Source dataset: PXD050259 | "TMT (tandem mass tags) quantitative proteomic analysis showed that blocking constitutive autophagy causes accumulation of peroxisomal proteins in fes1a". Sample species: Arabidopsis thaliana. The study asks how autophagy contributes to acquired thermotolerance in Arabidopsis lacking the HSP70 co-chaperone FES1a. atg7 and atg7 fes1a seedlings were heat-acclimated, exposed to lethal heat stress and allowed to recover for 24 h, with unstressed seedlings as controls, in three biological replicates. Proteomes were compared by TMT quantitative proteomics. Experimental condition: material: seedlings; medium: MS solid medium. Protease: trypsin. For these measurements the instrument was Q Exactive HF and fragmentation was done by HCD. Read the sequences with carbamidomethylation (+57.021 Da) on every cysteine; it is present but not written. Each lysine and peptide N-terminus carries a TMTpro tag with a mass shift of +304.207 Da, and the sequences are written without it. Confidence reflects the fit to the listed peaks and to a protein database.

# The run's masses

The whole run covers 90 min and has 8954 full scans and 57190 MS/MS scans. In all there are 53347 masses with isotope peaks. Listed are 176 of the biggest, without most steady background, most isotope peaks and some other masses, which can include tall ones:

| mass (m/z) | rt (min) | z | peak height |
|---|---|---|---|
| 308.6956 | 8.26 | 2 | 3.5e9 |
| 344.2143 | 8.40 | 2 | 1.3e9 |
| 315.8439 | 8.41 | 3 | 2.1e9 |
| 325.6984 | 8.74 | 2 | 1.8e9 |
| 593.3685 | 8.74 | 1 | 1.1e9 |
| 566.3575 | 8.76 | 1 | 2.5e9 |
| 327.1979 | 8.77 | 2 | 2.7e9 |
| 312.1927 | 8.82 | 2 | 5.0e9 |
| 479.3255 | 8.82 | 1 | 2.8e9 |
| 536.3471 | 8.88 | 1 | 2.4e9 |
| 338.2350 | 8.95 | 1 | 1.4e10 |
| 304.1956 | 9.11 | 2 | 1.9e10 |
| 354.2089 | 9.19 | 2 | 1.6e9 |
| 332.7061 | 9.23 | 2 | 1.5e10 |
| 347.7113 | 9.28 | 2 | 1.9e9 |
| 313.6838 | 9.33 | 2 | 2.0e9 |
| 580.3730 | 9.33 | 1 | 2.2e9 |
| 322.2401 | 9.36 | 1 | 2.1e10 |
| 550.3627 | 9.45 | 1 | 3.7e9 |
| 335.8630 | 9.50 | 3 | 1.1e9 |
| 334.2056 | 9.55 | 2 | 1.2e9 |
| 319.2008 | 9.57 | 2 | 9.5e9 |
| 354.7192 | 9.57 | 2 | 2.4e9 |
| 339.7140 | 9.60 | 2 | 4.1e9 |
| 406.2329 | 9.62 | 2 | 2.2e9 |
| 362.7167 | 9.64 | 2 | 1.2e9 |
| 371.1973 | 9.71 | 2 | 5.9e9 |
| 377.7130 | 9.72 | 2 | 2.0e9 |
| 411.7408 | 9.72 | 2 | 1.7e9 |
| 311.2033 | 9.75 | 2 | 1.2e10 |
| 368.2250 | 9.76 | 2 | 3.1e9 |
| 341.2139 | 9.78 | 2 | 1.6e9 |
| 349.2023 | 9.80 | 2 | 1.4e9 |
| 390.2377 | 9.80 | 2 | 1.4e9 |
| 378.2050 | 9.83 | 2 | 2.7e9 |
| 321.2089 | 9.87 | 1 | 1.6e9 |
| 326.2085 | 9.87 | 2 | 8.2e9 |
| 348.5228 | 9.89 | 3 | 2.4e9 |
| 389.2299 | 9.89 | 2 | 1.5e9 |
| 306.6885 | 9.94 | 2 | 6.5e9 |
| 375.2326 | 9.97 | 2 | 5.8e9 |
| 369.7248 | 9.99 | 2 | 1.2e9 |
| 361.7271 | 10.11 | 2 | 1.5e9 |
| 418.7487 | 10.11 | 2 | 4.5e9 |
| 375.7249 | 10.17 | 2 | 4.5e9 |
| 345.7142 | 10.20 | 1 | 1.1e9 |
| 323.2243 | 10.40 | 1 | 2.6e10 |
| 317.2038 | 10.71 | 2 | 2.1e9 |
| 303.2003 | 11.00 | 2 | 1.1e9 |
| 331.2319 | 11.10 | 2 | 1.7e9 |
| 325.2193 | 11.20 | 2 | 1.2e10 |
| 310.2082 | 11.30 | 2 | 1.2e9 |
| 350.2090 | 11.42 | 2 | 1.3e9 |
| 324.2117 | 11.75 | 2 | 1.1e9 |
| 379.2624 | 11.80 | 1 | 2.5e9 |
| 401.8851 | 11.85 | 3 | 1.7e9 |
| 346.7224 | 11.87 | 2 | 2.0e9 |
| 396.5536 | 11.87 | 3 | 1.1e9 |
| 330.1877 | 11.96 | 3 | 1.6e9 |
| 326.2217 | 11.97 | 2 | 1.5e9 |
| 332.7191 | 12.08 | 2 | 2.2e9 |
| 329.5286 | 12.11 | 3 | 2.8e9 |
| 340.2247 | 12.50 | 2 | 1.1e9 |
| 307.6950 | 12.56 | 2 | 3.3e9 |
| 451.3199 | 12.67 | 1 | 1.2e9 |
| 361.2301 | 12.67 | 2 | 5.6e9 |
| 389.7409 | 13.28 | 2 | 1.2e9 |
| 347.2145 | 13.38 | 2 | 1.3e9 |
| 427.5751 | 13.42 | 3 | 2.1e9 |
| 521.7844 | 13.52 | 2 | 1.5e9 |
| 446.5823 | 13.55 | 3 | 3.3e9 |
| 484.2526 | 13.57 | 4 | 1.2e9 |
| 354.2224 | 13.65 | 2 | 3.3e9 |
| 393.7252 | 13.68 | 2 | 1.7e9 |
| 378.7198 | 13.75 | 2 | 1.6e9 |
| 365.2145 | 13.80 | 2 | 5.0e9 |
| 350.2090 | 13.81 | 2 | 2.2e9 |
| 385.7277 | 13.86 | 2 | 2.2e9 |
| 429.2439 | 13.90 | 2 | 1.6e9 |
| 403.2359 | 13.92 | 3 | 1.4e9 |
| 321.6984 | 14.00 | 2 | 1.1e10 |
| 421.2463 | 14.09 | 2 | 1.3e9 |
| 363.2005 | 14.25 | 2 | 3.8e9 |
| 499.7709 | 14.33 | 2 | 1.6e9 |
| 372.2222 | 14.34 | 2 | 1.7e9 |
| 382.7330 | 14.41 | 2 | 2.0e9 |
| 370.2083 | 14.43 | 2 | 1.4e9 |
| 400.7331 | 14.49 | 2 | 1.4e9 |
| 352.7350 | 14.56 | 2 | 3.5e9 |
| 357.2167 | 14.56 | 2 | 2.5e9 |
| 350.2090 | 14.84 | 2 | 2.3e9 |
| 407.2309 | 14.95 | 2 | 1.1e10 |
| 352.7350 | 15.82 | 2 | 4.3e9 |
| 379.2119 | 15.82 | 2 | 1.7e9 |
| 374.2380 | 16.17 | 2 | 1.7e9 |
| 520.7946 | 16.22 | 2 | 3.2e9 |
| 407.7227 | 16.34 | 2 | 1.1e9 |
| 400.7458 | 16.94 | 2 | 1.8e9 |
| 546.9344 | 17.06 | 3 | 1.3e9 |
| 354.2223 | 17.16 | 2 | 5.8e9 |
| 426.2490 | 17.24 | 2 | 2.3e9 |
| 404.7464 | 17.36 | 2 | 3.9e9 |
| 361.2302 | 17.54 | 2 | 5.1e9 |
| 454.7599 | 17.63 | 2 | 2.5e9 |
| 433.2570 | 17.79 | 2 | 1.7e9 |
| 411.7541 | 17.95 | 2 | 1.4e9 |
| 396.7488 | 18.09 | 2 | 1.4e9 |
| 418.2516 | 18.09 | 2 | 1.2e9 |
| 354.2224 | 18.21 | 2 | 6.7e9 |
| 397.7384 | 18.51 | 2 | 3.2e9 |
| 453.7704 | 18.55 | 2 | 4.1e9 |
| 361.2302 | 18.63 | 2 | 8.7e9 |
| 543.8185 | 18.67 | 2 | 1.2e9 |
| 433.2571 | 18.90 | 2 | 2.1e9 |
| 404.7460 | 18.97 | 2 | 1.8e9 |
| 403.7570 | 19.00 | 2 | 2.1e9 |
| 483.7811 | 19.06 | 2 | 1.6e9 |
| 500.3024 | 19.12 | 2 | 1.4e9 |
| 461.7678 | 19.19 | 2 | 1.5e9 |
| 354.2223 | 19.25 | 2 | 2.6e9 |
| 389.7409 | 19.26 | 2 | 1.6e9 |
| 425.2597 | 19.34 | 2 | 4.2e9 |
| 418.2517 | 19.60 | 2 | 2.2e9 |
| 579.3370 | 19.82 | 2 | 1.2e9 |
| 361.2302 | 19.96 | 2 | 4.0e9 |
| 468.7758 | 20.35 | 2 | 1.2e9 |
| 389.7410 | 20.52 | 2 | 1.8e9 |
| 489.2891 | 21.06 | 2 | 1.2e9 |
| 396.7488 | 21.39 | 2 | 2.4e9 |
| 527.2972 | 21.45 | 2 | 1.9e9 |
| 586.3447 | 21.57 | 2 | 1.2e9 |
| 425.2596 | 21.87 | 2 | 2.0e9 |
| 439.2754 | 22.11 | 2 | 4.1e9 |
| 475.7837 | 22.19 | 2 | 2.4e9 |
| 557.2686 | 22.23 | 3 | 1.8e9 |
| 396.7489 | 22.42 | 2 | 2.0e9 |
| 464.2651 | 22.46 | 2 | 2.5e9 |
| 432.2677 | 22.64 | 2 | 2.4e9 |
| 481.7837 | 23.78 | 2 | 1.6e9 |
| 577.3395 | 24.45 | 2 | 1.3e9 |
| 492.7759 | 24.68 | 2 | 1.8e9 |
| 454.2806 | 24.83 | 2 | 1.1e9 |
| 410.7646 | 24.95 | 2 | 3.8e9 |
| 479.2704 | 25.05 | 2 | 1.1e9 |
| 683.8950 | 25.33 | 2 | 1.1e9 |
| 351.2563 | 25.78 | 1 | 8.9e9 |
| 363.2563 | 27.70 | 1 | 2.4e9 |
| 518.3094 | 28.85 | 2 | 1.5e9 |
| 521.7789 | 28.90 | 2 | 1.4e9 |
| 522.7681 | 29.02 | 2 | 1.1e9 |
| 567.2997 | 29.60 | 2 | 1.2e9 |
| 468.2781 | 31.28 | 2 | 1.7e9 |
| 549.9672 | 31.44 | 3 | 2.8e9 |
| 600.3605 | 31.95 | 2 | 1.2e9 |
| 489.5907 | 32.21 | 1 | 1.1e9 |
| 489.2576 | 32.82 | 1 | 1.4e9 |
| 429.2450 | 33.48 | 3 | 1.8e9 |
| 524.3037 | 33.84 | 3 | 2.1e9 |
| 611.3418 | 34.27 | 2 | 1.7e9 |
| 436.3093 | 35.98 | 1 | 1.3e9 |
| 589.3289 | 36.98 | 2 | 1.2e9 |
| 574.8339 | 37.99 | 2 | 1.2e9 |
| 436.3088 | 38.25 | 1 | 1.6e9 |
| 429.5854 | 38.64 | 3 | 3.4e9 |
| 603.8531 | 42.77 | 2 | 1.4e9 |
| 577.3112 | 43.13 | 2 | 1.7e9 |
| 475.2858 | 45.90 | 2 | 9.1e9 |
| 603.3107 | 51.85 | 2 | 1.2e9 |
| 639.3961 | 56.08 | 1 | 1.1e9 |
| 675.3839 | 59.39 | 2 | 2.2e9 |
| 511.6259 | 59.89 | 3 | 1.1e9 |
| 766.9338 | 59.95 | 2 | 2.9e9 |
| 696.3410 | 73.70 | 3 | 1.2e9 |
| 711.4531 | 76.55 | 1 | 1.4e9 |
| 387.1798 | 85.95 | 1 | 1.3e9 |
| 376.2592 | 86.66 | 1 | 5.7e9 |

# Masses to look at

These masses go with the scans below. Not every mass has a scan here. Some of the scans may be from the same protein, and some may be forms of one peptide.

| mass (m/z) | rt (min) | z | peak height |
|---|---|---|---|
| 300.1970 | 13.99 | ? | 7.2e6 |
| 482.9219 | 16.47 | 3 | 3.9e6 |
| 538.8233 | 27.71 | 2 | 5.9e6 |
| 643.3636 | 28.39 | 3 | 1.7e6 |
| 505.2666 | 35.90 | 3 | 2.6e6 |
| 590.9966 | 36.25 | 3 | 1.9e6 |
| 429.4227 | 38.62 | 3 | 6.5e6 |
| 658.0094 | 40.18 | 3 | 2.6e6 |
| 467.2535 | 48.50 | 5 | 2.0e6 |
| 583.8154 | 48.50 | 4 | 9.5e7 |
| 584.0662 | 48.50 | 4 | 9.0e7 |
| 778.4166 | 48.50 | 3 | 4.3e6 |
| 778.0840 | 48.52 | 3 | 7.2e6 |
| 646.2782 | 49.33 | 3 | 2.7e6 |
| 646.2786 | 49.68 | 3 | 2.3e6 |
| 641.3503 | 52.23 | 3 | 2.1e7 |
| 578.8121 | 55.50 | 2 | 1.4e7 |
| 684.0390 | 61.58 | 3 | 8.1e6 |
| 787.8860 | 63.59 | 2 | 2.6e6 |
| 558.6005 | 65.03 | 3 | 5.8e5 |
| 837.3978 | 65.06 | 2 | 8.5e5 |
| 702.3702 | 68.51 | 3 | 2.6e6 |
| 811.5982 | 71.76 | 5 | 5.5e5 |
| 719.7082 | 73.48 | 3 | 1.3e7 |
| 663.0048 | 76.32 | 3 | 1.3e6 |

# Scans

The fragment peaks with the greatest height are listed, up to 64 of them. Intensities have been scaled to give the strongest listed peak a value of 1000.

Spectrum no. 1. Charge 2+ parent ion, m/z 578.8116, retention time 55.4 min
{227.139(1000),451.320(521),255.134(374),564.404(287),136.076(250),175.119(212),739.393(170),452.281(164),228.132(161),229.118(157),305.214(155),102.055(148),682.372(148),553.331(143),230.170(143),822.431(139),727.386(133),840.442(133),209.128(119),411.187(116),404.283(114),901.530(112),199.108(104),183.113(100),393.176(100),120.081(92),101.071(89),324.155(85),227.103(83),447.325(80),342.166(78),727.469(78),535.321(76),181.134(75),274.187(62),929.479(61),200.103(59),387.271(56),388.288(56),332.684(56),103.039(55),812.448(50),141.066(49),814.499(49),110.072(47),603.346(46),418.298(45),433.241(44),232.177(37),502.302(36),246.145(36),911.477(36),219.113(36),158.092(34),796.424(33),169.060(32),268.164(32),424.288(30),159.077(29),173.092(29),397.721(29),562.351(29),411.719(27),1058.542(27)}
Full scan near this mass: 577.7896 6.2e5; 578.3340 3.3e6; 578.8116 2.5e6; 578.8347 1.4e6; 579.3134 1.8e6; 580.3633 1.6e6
Interpretation: FTEGTAQV, probability 85%; another sequence or form, probability 15%
Labelled peaks:
101.071,imm Q
102.055,imm E
120.081,imm F
228.132,y2-H2O
229.118,y2-NH3
246.145,y2
305.214,intact tag
424.288,a1
452.281,b1
535.321,b2-H2O
553.331,b2
682.372,b3
739.393,b4
812.448,a5
822.431,b5-H2O
840.442,b5
911.477,b6

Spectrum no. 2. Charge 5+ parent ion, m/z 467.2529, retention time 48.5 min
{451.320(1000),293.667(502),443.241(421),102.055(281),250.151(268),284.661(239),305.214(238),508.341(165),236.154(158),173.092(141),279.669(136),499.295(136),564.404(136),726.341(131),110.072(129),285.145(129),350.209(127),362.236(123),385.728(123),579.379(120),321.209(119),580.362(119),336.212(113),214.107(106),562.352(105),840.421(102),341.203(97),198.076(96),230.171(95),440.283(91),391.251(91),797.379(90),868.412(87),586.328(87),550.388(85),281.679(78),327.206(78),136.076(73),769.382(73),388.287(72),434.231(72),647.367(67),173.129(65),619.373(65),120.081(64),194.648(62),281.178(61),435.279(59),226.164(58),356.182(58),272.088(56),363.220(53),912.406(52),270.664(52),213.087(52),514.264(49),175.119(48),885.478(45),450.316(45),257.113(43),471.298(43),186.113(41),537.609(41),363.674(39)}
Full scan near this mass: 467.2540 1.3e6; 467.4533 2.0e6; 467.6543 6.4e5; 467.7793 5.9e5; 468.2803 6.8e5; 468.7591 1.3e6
Interpretation: GHSLADPDELRDAAEK, probability 99%
Labelled peaks:
102.055,imm E
110.072,imm H
213.087,DP internal
226.164,y1++
250.151,b2++
281.679,y2-H2O++
284.661,b3-H2O++
293.667,b3++
305.214,intact tag
341.203,b4-H2O++
350.209,b4++
362.236,b1
385.728,b5++
443.241,b6++
451.320,y1
471.298,a2
499.295,b2
514.264,DELR internal
537.609,b12+++
562.352,y2-H2O
580.362,y2
586.328,b3
726.341,PDELRD internal
885.478,b6

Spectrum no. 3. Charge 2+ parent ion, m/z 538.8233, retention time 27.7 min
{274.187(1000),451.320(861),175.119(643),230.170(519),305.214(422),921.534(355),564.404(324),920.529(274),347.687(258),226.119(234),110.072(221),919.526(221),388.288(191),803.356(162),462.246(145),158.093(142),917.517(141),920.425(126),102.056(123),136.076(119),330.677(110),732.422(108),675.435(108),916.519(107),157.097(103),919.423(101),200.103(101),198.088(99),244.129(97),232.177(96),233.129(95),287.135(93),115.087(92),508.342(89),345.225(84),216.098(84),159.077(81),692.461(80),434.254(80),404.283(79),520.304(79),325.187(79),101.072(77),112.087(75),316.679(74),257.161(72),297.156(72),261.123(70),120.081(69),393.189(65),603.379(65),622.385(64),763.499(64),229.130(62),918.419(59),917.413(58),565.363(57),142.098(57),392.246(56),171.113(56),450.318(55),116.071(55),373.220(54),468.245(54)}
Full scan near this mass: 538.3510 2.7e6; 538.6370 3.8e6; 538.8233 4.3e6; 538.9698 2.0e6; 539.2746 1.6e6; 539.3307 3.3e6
Interpretation: no peptide assigned

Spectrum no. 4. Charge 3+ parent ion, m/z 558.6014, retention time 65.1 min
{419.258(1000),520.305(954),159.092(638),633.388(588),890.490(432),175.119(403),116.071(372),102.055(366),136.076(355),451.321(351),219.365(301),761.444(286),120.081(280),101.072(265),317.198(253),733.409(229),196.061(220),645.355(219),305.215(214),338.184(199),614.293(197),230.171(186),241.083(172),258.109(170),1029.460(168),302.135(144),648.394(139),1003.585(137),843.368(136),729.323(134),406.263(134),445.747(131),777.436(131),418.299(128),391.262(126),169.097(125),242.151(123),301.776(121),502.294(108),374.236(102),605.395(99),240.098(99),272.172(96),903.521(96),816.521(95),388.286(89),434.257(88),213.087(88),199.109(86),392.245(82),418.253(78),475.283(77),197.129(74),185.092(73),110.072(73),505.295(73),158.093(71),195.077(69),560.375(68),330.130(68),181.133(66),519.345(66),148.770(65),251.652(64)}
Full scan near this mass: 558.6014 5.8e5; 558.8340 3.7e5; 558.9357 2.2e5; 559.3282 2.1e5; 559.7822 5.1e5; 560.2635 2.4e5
Interpretation: NPEWNDFEYR, probability 99%
Labelled peaks:
102.055,imm E
120.081,imm F
136.076,imm Y
158.093,y1-NH3
159.092,imm W
175.119,y1
305.215,intact tag
338.184,y2
391.262,a1
419.258,b1
614.293,y4
645.355,b3
729.323,y5
843.368,y6
1029.460,y7

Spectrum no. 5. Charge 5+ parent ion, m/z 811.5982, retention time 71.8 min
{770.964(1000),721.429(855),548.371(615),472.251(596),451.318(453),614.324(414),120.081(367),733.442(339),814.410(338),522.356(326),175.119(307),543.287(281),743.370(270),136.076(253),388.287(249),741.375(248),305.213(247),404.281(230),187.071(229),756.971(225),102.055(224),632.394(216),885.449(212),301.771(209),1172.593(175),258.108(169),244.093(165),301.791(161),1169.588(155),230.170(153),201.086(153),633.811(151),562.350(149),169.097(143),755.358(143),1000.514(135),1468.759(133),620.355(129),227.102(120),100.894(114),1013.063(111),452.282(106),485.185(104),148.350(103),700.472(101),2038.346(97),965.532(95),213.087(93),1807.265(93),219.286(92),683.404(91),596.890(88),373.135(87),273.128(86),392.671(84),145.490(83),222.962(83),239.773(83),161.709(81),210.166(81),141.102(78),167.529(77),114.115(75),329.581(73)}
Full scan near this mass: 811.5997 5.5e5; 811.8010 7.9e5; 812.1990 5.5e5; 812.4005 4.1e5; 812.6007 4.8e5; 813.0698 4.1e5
Interpretation: VIDTFEKVPEEEEGEGEAGEGEAEAAEAAPAER, probability 90%
Labelled peaks:
102.055,imm E
120.081,imm F
141.102,AP-CO internal
169.097,AP internal
175.119,y1
187.071,EG internal
201.086,EA internal
227.102,PE internal
244.093,GEG internal
258.108,GEA internal
305.213,intact tag
373.135,EGEG internal
404.281,b1
472.251,y4
485.185,PEEE internal
543.287,y5
562.350,EK internal
614.324,y6
632.394,b3
721.429,b7++
733.442,b4
743.370,y7
770.964,b8++
814.410,y8
885.449,y9
1013.063,b12++

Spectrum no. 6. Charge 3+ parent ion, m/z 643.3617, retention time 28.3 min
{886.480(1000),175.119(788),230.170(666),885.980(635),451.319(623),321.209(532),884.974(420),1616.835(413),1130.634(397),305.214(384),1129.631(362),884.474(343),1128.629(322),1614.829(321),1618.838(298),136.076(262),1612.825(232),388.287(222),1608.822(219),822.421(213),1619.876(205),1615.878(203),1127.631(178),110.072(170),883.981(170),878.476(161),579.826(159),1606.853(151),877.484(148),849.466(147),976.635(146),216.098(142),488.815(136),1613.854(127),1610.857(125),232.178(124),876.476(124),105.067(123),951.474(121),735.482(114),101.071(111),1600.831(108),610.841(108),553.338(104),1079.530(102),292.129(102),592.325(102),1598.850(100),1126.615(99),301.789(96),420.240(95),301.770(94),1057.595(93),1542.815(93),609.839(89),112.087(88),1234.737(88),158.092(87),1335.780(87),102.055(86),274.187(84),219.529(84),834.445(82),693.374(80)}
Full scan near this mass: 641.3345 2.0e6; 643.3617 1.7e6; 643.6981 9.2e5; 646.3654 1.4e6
Interpretation: GTETEEQIQKR with an M+1 precursor, probability 75%; another sequence or form, probability 25%
Labelled peaks:
101.071,imm Q
102.055,imm E
112.087,imm R-NH3
158.092,y1-NH3
175.119,y1
305.214,intact tag
488.815,y5++
553.338,y6++
592.325,b3
693.374,b4
735.482,y3
822.421,b5
951.474,b6
976.635,y5
1079.530,b7
1335.780,y8

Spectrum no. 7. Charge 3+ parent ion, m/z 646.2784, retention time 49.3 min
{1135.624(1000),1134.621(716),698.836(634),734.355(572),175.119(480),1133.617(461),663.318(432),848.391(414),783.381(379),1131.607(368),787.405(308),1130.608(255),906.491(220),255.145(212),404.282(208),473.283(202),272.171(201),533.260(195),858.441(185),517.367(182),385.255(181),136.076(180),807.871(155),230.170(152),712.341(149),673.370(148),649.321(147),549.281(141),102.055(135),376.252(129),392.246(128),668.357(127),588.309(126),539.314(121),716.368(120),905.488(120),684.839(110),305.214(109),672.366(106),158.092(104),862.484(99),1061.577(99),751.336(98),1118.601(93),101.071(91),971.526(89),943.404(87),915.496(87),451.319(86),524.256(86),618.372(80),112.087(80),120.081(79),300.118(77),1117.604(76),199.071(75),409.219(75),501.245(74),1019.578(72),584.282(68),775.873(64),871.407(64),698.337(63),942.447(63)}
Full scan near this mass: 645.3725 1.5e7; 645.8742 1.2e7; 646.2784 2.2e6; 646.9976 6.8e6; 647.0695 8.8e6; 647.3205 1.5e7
Interpretation: SFEDM[Oxidation]CAQM[Oxidation]YYR, probability 90%
Labelled peaks:
101.071,imm Q
102.055,imm E
112.087,imm R-NH3
120.081,imm F
136.076,imm Y
158.092,y1-NH3
175.119,y1
305.214,intact tag
392.246,b1
501.245,y3
539.314,b2
584.282,y4-CH4SO
668.357,b3
712.341,y5-CH4SO
783.381,b4
943.404,y7-CH4SO
Apparently also in the isolation window: ADRDESSPYAAM[Oxidation]LAAQDVAQR [z=4] - y4 473.283, y5 588.309, y6 716.368, y7 787.405, y8 858.441, y9 971.526

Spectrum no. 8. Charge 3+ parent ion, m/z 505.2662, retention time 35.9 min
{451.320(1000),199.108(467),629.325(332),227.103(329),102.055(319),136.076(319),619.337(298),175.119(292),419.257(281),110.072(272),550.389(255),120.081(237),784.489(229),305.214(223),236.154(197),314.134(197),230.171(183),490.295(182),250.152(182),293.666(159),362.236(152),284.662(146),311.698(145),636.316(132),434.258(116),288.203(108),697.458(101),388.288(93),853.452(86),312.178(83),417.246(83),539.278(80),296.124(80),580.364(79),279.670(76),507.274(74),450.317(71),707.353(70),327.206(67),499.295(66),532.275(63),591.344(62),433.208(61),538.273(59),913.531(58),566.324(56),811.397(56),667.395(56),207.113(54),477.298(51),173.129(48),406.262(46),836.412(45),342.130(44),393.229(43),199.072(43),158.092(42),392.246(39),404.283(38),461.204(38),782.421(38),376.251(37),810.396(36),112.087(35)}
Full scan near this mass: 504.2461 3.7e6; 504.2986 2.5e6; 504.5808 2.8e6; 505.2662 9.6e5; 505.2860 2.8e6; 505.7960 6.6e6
Against scan 2, the neutral mass is about 818.45 Da lighter. Shared peaks include scan 2's b1, b2, b2++ and b3++.
Interpretation: GHSLADPDELR, probability 90%
Labelled peaks:
102.055,imm E
110.072,imm H
112.087,imm R-NH3
158.092,y1-NH3
175.119,y1
250.152,b2++
284.662,b3-H2O++
288.203,y2
293.666,b3++
305.214,intact tag
342.130,PDE internal
362.236,b1
417.246,y3
499.295,b2
532.275,y4
629.325,y5

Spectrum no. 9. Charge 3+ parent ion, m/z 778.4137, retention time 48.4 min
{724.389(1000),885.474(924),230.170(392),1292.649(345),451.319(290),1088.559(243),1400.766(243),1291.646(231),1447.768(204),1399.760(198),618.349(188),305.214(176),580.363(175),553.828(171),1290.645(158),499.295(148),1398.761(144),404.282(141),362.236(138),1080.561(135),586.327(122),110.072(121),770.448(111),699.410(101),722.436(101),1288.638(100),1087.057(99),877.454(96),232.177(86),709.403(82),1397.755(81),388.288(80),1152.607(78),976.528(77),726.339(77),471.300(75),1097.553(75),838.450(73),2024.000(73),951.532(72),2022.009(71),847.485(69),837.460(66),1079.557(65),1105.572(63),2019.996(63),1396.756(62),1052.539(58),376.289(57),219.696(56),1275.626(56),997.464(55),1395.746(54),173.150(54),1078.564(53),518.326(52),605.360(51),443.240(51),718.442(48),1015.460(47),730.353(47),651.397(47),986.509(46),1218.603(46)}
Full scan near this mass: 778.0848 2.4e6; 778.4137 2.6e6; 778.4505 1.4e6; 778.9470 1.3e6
Interpretation: GHSLADPDELRDAAEK with an M+1 precursor, probability 90%
Labelled peaks:
110.072,imm H
305.214,intact tag
362.236,b1
443.240,b6++
451.319,y1
471.300,a2
499.295,b2
553.828,y7++
580.363,y2
586.327,b3
618.349,y8++
651.397,y3
699.410,b4
722.436,y4
724.389,y10++
726.339,PDELRD internal
770.448,b5
837.460,y5
885.474,b6
976.528,y6-NH3
1097.553,b8
1447.768,y10

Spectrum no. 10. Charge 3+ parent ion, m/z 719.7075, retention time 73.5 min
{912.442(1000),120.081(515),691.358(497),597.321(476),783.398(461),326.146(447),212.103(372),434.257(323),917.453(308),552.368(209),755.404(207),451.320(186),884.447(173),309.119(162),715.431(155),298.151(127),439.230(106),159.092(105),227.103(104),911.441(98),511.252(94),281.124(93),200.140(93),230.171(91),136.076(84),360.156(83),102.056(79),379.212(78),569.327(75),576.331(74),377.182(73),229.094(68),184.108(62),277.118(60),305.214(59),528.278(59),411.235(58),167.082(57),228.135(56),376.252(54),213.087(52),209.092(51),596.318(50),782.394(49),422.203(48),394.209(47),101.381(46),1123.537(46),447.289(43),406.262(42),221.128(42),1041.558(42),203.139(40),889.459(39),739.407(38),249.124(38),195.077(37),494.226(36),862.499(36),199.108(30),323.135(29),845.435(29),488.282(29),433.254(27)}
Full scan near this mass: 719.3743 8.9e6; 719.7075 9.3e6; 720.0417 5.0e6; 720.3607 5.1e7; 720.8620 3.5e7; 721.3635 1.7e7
Interpretation: AAEDPEFETFYTK with an M+1 precursor, probability 99%
Labelled peaks:
102.056,imm E
120.081,imm F
136.076,imm Y
305.214,intact tag
376.252,b1
447.289,b2
451.320,y1
552.368,y2
576.331,b3
691.358,b4
715.431,y3
862.499,y4
889.459,a6
917.453,b6

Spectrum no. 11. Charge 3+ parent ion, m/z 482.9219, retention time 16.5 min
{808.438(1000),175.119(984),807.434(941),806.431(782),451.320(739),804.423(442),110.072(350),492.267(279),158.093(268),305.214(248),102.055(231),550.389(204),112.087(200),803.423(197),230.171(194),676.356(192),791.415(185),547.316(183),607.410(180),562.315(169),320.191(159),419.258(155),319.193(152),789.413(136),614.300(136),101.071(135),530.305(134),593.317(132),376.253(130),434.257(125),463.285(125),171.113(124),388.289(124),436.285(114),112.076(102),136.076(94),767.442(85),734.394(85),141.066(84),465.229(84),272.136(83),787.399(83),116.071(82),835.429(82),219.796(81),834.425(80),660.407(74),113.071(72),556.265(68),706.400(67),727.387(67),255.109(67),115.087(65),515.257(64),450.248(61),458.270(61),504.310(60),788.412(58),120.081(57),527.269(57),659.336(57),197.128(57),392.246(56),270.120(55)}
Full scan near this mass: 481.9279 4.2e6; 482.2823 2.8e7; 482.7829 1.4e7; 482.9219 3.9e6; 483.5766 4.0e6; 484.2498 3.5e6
Interpretation: AQSELSSHQR, probability 60%; another sequence or form, probability 40%
Labelled peaks:
101.071,imm Q
102.055,imm E
110.072,imm H
112.087,imm R-NH3
158.093,y1-NH3
175.119,y1
305.214,intact tag
376.253,b1
504.310,b2
527.269,y4
614.300,y5
727.387,y6

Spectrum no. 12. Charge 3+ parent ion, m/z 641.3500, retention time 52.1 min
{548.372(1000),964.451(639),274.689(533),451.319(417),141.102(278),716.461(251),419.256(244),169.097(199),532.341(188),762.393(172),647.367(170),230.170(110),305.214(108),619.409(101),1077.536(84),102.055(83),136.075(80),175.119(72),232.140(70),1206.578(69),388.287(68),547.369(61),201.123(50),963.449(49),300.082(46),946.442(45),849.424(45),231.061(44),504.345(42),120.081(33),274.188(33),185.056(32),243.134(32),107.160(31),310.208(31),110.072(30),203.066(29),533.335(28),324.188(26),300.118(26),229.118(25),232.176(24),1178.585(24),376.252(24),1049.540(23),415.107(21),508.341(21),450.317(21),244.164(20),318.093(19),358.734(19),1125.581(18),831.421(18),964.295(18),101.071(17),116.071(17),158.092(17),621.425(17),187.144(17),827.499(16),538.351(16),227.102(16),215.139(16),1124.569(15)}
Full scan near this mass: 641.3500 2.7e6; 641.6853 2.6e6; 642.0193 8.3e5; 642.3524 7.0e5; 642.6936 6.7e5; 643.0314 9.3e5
Interpretation: NIDDSDLEPAPK, probability 99%
Labelled peaks:
102.055,imm E
141.102,PA-CO internal
169.097,PA internal
185.056,DS-H2O internal
201.123,ID-CO internal
203.066,DS internal
215.139,LE-CO internal
227.102,EP internal
229.118,ID internal
231.061,DD internal
243.134,LE internal
274.689,y2++
300.082,DDS-H2O internal
305.214,intact tag
310.208,y3++
318.093,DDS internal
358.734,y4++
419.256,b1
451.319,y1
504.345,a2
532.341,b2
548.372,y2
619.409,y3
647.367,b3
716.461,y4
762.393,b4
827.499,y5-H2O
831.421,b5-H2O
849.424,b5
946.442,b6-H2O
964.451,b6
1049.540,a7
1077.536,b7
1178.585,a8
1206.578,b8

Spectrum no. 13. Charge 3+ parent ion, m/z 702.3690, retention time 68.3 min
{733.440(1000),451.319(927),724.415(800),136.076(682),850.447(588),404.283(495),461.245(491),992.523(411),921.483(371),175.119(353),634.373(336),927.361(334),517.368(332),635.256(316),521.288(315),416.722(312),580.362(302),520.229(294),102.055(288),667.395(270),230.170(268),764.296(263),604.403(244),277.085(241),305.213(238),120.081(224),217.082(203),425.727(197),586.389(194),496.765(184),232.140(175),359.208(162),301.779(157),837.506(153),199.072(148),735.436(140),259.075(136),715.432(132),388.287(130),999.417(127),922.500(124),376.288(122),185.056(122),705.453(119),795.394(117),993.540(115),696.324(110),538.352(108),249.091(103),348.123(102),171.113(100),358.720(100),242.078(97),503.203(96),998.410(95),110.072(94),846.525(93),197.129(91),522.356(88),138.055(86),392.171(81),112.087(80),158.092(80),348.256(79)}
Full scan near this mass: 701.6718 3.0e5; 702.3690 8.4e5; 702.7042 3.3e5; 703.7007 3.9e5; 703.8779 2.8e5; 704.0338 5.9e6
Interpretation: TDITDAAM[Oxidation]ELGSEK, probability 99%
Labelled peaks:
102.055,imm E
305.213,intact tag
348.123,AM[Oxidation]E internal
451.319,y1
521.288,b2
580.362,y2
634.373,b3
667.395,y3
724.415,y4
837.506,y5
850.447,b5
921.483,b6
992.523,b7

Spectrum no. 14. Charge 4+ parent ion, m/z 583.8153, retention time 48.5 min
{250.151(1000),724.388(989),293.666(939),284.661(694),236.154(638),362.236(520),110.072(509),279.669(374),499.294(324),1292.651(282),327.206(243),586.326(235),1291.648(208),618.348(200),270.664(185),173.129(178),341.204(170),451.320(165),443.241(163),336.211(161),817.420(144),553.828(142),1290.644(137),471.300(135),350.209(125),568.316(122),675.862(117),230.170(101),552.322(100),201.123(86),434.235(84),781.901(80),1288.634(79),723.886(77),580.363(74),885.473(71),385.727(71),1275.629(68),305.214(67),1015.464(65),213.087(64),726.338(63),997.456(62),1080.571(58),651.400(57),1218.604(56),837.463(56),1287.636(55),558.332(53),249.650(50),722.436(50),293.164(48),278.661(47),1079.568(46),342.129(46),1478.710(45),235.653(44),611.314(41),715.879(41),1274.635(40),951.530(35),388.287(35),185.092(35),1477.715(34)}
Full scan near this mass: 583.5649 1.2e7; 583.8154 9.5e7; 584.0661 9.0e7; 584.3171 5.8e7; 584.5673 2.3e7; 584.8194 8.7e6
Same neutral mass as scan 2, in a different charge state and at about the same time. Shared peaks include scan 2's b3, b3++, b4++, b5++, b6, b6++, y1 and y2.
Interpretation: GHSLADPDELRDAAEK, probability 99%
Labelled peaks:
110.072,imm H
173.129,SL-CO internal
185.092,DP-CO internal
201.123,SL internal
213.087,DP internal
250.151,b2++
284.661,b3-H2O++
293.666,b3++
305.214,intact tag
341.204,b4-H2O++
342.129,PDE internal
350.209,b4++
362.236,b1
385.727,b5++
434.235,b6-H2O++
443.241,b6++
451.320,y1
471.300,a2
499.294,b2
553.828,y7++
558.332,a3
568.316,b3-H2O
580.363,y2
586.326,b3
611.314,PDELR internal
618.348,y8++
651.400,y3
675.862,y9++
715.879,y10-NH3++
722.436,y4
724.388,y10++
726.338,PDELRD internal
781.901,y11++
817.420,y12++
837.463,y5
885.473,b6

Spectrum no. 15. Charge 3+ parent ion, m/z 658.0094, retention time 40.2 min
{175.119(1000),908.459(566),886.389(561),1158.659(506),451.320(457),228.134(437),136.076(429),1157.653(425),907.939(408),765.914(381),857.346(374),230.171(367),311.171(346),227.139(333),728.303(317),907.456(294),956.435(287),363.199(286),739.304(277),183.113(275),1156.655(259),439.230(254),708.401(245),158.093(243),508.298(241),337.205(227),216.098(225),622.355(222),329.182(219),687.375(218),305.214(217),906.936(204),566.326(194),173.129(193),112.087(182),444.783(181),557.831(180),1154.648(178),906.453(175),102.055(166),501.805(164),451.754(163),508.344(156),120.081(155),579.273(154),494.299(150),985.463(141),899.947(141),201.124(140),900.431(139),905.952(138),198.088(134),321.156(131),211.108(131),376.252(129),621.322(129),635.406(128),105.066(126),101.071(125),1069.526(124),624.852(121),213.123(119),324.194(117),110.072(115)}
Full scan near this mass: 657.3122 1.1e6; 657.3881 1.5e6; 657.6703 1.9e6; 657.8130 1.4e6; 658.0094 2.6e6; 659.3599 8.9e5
Interpretation: RGEGPTLVECETYR with an M+1 precursor, probability 90%
Labelled peaks:
102.055,imm E
112.087,imm R-NH3
136.076,imm Y
158.093,y1-NH3
175.119,y1
305.214,intact tag
321.156,y2-NH3
324.194,b3++
439.230,y3
451.754,b6++
508.298,b7++
557.831,b8++
622.355,b9++
687.375,b4-NH3
728.303,y5
857.346,y6

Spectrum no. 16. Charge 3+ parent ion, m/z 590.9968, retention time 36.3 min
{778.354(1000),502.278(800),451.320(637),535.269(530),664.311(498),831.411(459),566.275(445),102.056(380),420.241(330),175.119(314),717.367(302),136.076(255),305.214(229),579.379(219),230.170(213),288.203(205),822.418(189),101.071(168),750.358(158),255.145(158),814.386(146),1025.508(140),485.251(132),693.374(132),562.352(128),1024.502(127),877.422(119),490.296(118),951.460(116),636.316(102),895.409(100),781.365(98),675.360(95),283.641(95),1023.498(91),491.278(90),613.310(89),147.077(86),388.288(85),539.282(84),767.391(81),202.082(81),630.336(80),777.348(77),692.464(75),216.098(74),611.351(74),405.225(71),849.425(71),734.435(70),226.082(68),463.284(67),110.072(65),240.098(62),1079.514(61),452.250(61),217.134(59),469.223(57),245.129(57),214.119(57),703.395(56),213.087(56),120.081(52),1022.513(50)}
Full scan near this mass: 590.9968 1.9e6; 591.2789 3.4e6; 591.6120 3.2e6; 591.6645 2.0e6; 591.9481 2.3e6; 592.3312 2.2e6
Interpretation: GTETEEQIQK, probability 95%
Labelled peaks:
101.071,imm Q
102.056,imm E
305.214,intact tag
451.320,y1
463.284,b2
562.352,y2-NH3
579.379,y2
675.360,b4-H2O
692.464,y3
693.374,b4
822.418,b5
951.460,b6
1079.514,b7
Apparently also in the isolation window: DDENVNSQPFM[Oxidation]R [z=3] - y1 175.119, y3 469.223, b2 535.269, y4 566.275, b3 664.311, b4 778.354, y6 781.365, b5 877.422, y7 895.409

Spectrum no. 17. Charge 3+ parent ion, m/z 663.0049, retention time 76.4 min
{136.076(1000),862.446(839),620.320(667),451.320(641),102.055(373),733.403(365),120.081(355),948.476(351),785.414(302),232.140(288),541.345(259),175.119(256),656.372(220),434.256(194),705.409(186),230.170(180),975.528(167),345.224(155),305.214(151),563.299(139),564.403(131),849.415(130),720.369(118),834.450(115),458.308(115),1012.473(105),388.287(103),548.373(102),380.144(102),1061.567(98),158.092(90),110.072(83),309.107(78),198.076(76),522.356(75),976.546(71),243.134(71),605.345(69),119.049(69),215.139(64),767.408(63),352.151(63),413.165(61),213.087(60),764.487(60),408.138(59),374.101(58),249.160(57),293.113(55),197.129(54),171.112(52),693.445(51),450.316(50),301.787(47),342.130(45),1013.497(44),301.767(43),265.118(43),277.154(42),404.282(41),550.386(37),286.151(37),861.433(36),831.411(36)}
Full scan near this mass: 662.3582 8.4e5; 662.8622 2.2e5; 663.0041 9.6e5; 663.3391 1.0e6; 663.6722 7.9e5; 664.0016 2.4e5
Interpretation: EEGLELYEDM[Oxidation]ILGR, probability 99%
Labelled peaks:
102.055,imm E
136.076,imm Y
158.092,y1-NH3
171.112,GL internal
175.119,y1
215.139,LE-CO internal
232.140,y2
243.134,LE internal
249.160,LY-CO internal
265.118,YE-CO internal
277.154,LY internal
293.113,YE internal
305.214,intact tag
345.224,y3
408.138,YED internal
434.256,b1
458.308,y4
541.345,y5-CH4SO
563.299,b2
605.345,y5
620.320,b3
656.372,y6-CH4SO
705.409,a4
720.369,y6
733.403,b4
785.414,y7-CH4SO
834.450,a5
849.415,y7
862.446,b5
948.476,y8-CH4SO
975.528,b6
1012.473,y8
1061.567,y9-CH4SO

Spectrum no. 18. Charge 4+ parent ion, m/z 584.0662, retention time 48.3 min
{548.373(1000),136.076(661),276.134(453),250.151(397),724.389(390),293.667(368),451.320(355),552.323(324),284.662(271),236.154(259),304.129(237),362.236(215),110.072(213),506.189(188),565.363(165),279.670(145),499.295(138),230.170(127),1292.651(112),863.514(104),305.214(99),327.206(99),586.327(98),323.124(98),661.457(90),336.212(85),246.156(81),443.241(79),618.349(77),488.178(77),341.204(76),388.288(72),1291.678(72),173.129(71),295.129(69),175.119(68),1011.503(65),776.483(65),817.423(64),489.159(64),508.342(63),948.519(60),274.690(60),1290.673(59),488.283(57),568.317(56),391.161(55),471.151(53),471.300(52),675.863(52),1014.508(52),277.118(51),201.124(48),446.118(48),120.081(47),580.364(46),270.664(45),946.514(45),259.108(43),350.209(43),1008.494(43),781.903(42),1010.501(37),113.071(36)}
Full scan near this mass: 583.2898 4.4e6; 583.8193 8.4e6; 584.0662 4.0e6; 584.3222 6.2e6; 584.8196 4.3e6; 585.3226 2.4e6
Interpretation: GHSLADPDELRDAAEK with an M+1 precursor, probability 99%
Labelled peaks:
110.072,imm H
250.151,b2++
284.662,b3-H2O++
293.667,b3++
305.214,intact tag
341.204,b4-H2O++
350.209,b4++
362.236,b1
443.241,b6++
451.320,y1
471.300,a2
488.283,y6-H2O++
499.295,b2
568.317,b3-H2O
580.364,y2
586.327,b3
618.349,y8++
675.863,y9++
724.389,y10++
781.903,y11++
817.423,y12++

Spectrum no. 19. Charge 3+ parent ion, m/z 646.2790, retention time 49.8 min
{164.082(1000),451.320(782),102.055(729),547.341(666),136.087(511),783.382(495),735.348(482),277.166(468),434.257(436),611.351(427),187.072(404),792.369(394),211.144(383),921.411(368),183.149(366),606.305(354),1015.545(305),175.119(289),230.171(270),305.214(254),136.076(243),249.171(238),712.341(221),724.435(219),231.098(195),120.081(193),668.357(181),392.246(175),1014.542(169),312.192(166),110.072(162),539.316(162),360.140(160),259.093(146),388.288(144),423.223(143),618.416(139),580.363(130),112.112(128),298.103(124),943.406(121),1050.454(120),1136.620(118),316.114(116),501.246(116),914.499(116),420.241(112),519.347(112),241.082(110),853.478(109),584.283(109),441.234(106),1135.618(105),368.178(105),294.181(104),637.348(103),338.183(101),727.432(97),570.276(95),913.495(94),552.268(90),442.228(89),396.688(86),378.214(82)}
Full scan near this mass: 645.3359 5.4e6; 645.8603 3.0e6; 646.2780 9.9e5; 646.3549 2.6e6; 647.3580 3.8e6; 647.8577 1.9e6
The same precursor as scan 7. The peaks in common include that scan's b1, b2, b3, b4, y1 and y3.
Interpretation: SFEDM[Oxidation]CAQM[Oxidation]YYR, probability 90%
Labelled peaks:
102.055,imm E
120.081,imm F
136.076,imm Y
175.119,y1
305.214,intact tag
338.183,y2
392.246,b1
501.246,y3
539.316,b2
584.283,y4-CH4SO
668.357,b3
712.341,y5-CH4SO
783.382,b4
943.406,y7-CH4SO

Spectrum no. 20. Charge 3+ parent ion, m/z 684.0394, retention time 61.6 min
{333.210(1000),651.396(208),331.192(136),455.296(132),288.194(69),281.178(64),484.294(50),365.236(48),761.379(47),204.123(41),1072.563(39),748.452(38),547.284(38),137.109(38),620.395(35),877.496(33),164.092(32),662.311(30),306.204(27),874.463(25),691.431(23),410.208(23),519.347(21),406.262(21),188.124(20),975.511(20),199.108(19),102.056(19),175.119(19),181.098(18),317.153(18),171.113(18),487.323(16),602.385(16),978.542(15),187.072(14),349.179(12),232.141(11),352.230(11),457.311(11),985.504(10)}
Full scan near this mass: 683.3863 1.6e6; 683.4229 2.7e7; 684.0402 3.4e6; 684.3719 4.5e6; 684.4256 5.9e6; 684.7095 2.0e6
Interpretation: TLTAGETPTIVDTDVGR, probability 99%
Labelled peaks:
102.056,imm E
175.119,y1
232.141,y2
406.262,b1
519.347,b2
547.284,y5
602.385,b3-H2O
620.395,b3
662.311,y6
691.431,b4
748.452,b5
761.379,y7
874.463,y8
877.496,b6
975.511,y9
978.542,b7
1072.563,y10

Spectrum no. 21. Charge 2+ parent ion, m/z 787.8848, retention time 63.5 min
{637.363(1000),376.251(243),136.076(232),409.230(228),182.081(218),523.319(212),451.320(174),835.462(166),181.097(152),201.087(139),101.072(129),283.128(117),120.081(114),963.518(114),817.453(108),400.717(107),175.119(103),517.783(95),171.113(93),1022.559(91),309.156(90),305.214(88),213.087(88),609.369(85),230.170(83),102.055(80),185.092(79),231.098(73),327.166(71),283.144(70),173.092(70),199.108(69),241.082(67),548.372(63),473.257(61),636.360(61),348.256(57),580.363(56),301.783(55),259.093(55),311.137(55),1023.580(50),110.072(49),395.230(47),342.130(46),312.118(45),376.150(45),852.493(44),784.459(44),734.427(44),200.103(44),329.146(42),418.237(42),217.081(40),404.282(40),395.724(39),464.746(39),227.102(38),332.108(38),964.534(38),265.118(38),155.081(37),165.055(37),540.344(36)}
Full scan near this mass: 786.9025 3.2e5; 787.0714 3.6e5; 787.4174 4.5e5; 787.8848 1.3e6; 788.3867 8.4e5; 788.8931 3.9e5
Interpretation: AFNPTQAEETY, probability 99%
Labelled peaks:
101.072,imm Q
102.055,imm E
120.081,imm F
136.076,imm Y
171.113,PT-CO internal
173.092,AE-CO internal
181.097,PT-H2O internal
182.081,y1
199.108,PT internal
200.103,QA internal
201.087,AE internal
213.087,ET-H2O internal
231.098,ET internal
241.082,EE-H2O internal
259.093,EE internal
265.118,y2-H2O
283.128,y2
305.214,intact tag
309.156,PTQ-H2O internal
311.137,QAE-H2O internal
327.166,PTQ internal
329.146,QAE internal
348.256,a1
376.251,b1
523.319,b2
609.369,a3
637.363,b3
817.453,b5-H2O
835.462,b5
963.518,b6

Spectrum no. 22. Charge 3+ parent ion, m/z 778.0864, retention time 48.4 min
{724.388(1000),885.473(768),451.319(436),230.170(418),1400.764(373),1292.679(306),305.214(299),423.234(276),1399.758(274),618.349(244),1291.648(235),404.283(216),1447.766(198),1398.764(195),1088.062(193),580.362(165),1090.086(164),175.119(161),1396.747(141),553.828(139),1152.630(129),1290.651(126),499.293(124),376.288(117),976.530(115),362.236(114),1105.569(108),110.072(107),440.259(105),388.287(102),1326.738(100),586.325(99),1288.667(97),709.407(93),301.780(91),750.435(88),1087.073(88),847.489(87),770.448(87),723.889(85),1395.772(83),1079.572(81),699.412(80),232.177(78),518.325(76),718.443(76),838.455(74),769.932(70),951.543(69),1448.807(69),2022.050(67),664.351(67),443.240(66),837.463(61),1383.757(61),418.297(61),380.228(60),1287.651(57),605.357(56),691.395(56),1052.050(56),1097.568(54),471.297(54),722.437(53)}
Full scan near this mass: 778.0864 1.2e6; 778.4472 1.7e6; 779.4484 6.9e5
The same neutral mass as scan 14, in a different charge state and at about the same time. The peaks in common include that scan's b6++, y1, y2, y4, y5, y7++, y8++ and y10++.
Interpretation: GHSLADPDELRDAAEK, probability 99%
Labelled peaks:
110.072,imm H
305.214,intact tag
362.236,b1
443.240,b6++
451.319,y1
471.297,a2
499.293,b2
553.828,y7++
580.362,y2
586.325,b3
618.349,y8++
699.412,b4
722.437,y4
724.388,y10++
770.448,b5
837.463,y5
885.473,b6
976.530,y6-NH3
1447.766,y10
Apparently also in the isolation window: VNSLEEEK [z=2] - b2 518.325, b3 605.357, y3 709.407, b4 718.443, b5 847.489, b7 1105.569

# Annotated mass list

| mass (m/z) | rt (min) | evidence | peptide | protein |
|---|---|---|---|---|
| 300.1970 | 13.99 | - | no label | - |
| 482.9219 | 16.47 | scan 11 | AQSELSSHQR (uncertain) | PAF1 (or a close relative), if the peptide is right |
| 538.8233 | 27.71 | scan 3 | no label | - |
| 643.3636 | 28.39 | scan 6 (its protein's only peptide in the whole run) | GTETEEQIQKR with an M+1 precursor (uncertain) | GK-1 (or a close relative), if the peptide is right (rests on one peptide) |
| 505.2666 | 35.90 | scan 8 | GHSLADPDELR | PDH-E1 ALPHA |
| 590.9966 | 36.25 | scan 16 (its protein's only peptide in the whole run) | GTETEEQIQK | GK-1 (or a close relative) (rests on one peptide) |
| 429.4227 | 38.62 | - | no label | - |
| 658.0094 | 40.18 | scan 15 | RGEGPTLVECETYR with an M+1 precursor | PDH-E1 ALPHA |
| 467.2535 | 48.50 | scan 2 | GHSLADPDELRDAAEK | PDH-E1 ALPHA |
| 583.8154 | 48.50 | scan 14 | GHSLADPDELRDAAEK | PDH-E1 ALPHA |
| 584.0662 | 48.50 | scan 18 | GHSLADPDELRDAAEK with an M+1 precursor | PDH-E1 ALPHA |
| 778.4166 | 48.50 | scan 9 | GHSLADPDELRDAAEK with an M+1 precursor | PDH-E1 ALPHA |
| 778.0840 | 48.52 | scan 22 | GHSLADPDELRDAAEK | PDH-E1 ALPHA |
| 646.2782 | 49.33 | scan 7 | SFEDM[Oxidation]CAQM[Oxidation]YYR | PDH-E1 ALPHA |
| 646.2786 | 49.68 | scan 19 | SFEDM[Oxidation]CAQM[Oxidation]YYR | PDH-E1 ALPHA |
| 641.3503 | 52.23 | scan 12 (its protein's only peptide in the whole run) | NIDDSDLEPAPK | At3g59020 (rests on one peptide) |
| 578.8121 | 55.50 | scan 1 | FTEGTAQV | PDH-E1 ALPHA |
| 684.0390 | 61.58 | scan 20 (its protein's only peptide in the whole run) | TLTAGETPTIVDTDVGR | NLP3 (rests on one peptide) |
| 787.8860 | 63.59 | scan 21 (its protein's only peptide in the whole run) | AFNPTQAEETY | psbD (rests on one peptide) |
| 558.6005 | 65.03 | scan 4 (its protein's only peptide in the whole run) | NPEWNDFEYR | ndhH (rests on one peptide) |
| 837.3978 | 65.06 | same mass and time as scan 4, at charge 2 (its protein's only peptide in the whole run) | NPEWNDFEYR | ndhH (rests on one peptide) |
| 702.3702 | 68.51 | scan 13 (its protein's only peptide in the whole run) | TDITDAAM[Oxidation]ELGSEK | At4g30620 (rests on one peptide) |
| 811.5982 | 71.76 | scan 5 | VIDTFEKVPEEEEGEGEAGEGEAEAAEAAPAER | PAF1 |
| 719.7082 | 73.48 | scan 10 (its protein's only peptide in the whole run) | AAEDPEFETFYTK with an M+1 precursor | psbD (rests on one peptide) |
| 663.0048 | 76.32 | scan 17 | EEGLELYEDM[Oxidation]ILGR | PDH-E1 ALPHA |

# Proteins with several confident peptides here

- Scans 1, 2, 7, 8, 9, 14, 15, 17, 18, 19 and 22: 6 peptides of Pyruvate dehydrogenase E1 component subunit alpha-3, chloroplastic (PDH-E1 ALPHA, O24457). These scans cover residues 82-107, 308-321, 324-339 and 421-428 of its 428 residues.
- Scans 10 and 21: 2 peptides of Photosystem II D2 protein (psbD, P56761). These scans cover residues 235-245 and 306-318 of its 353 residues.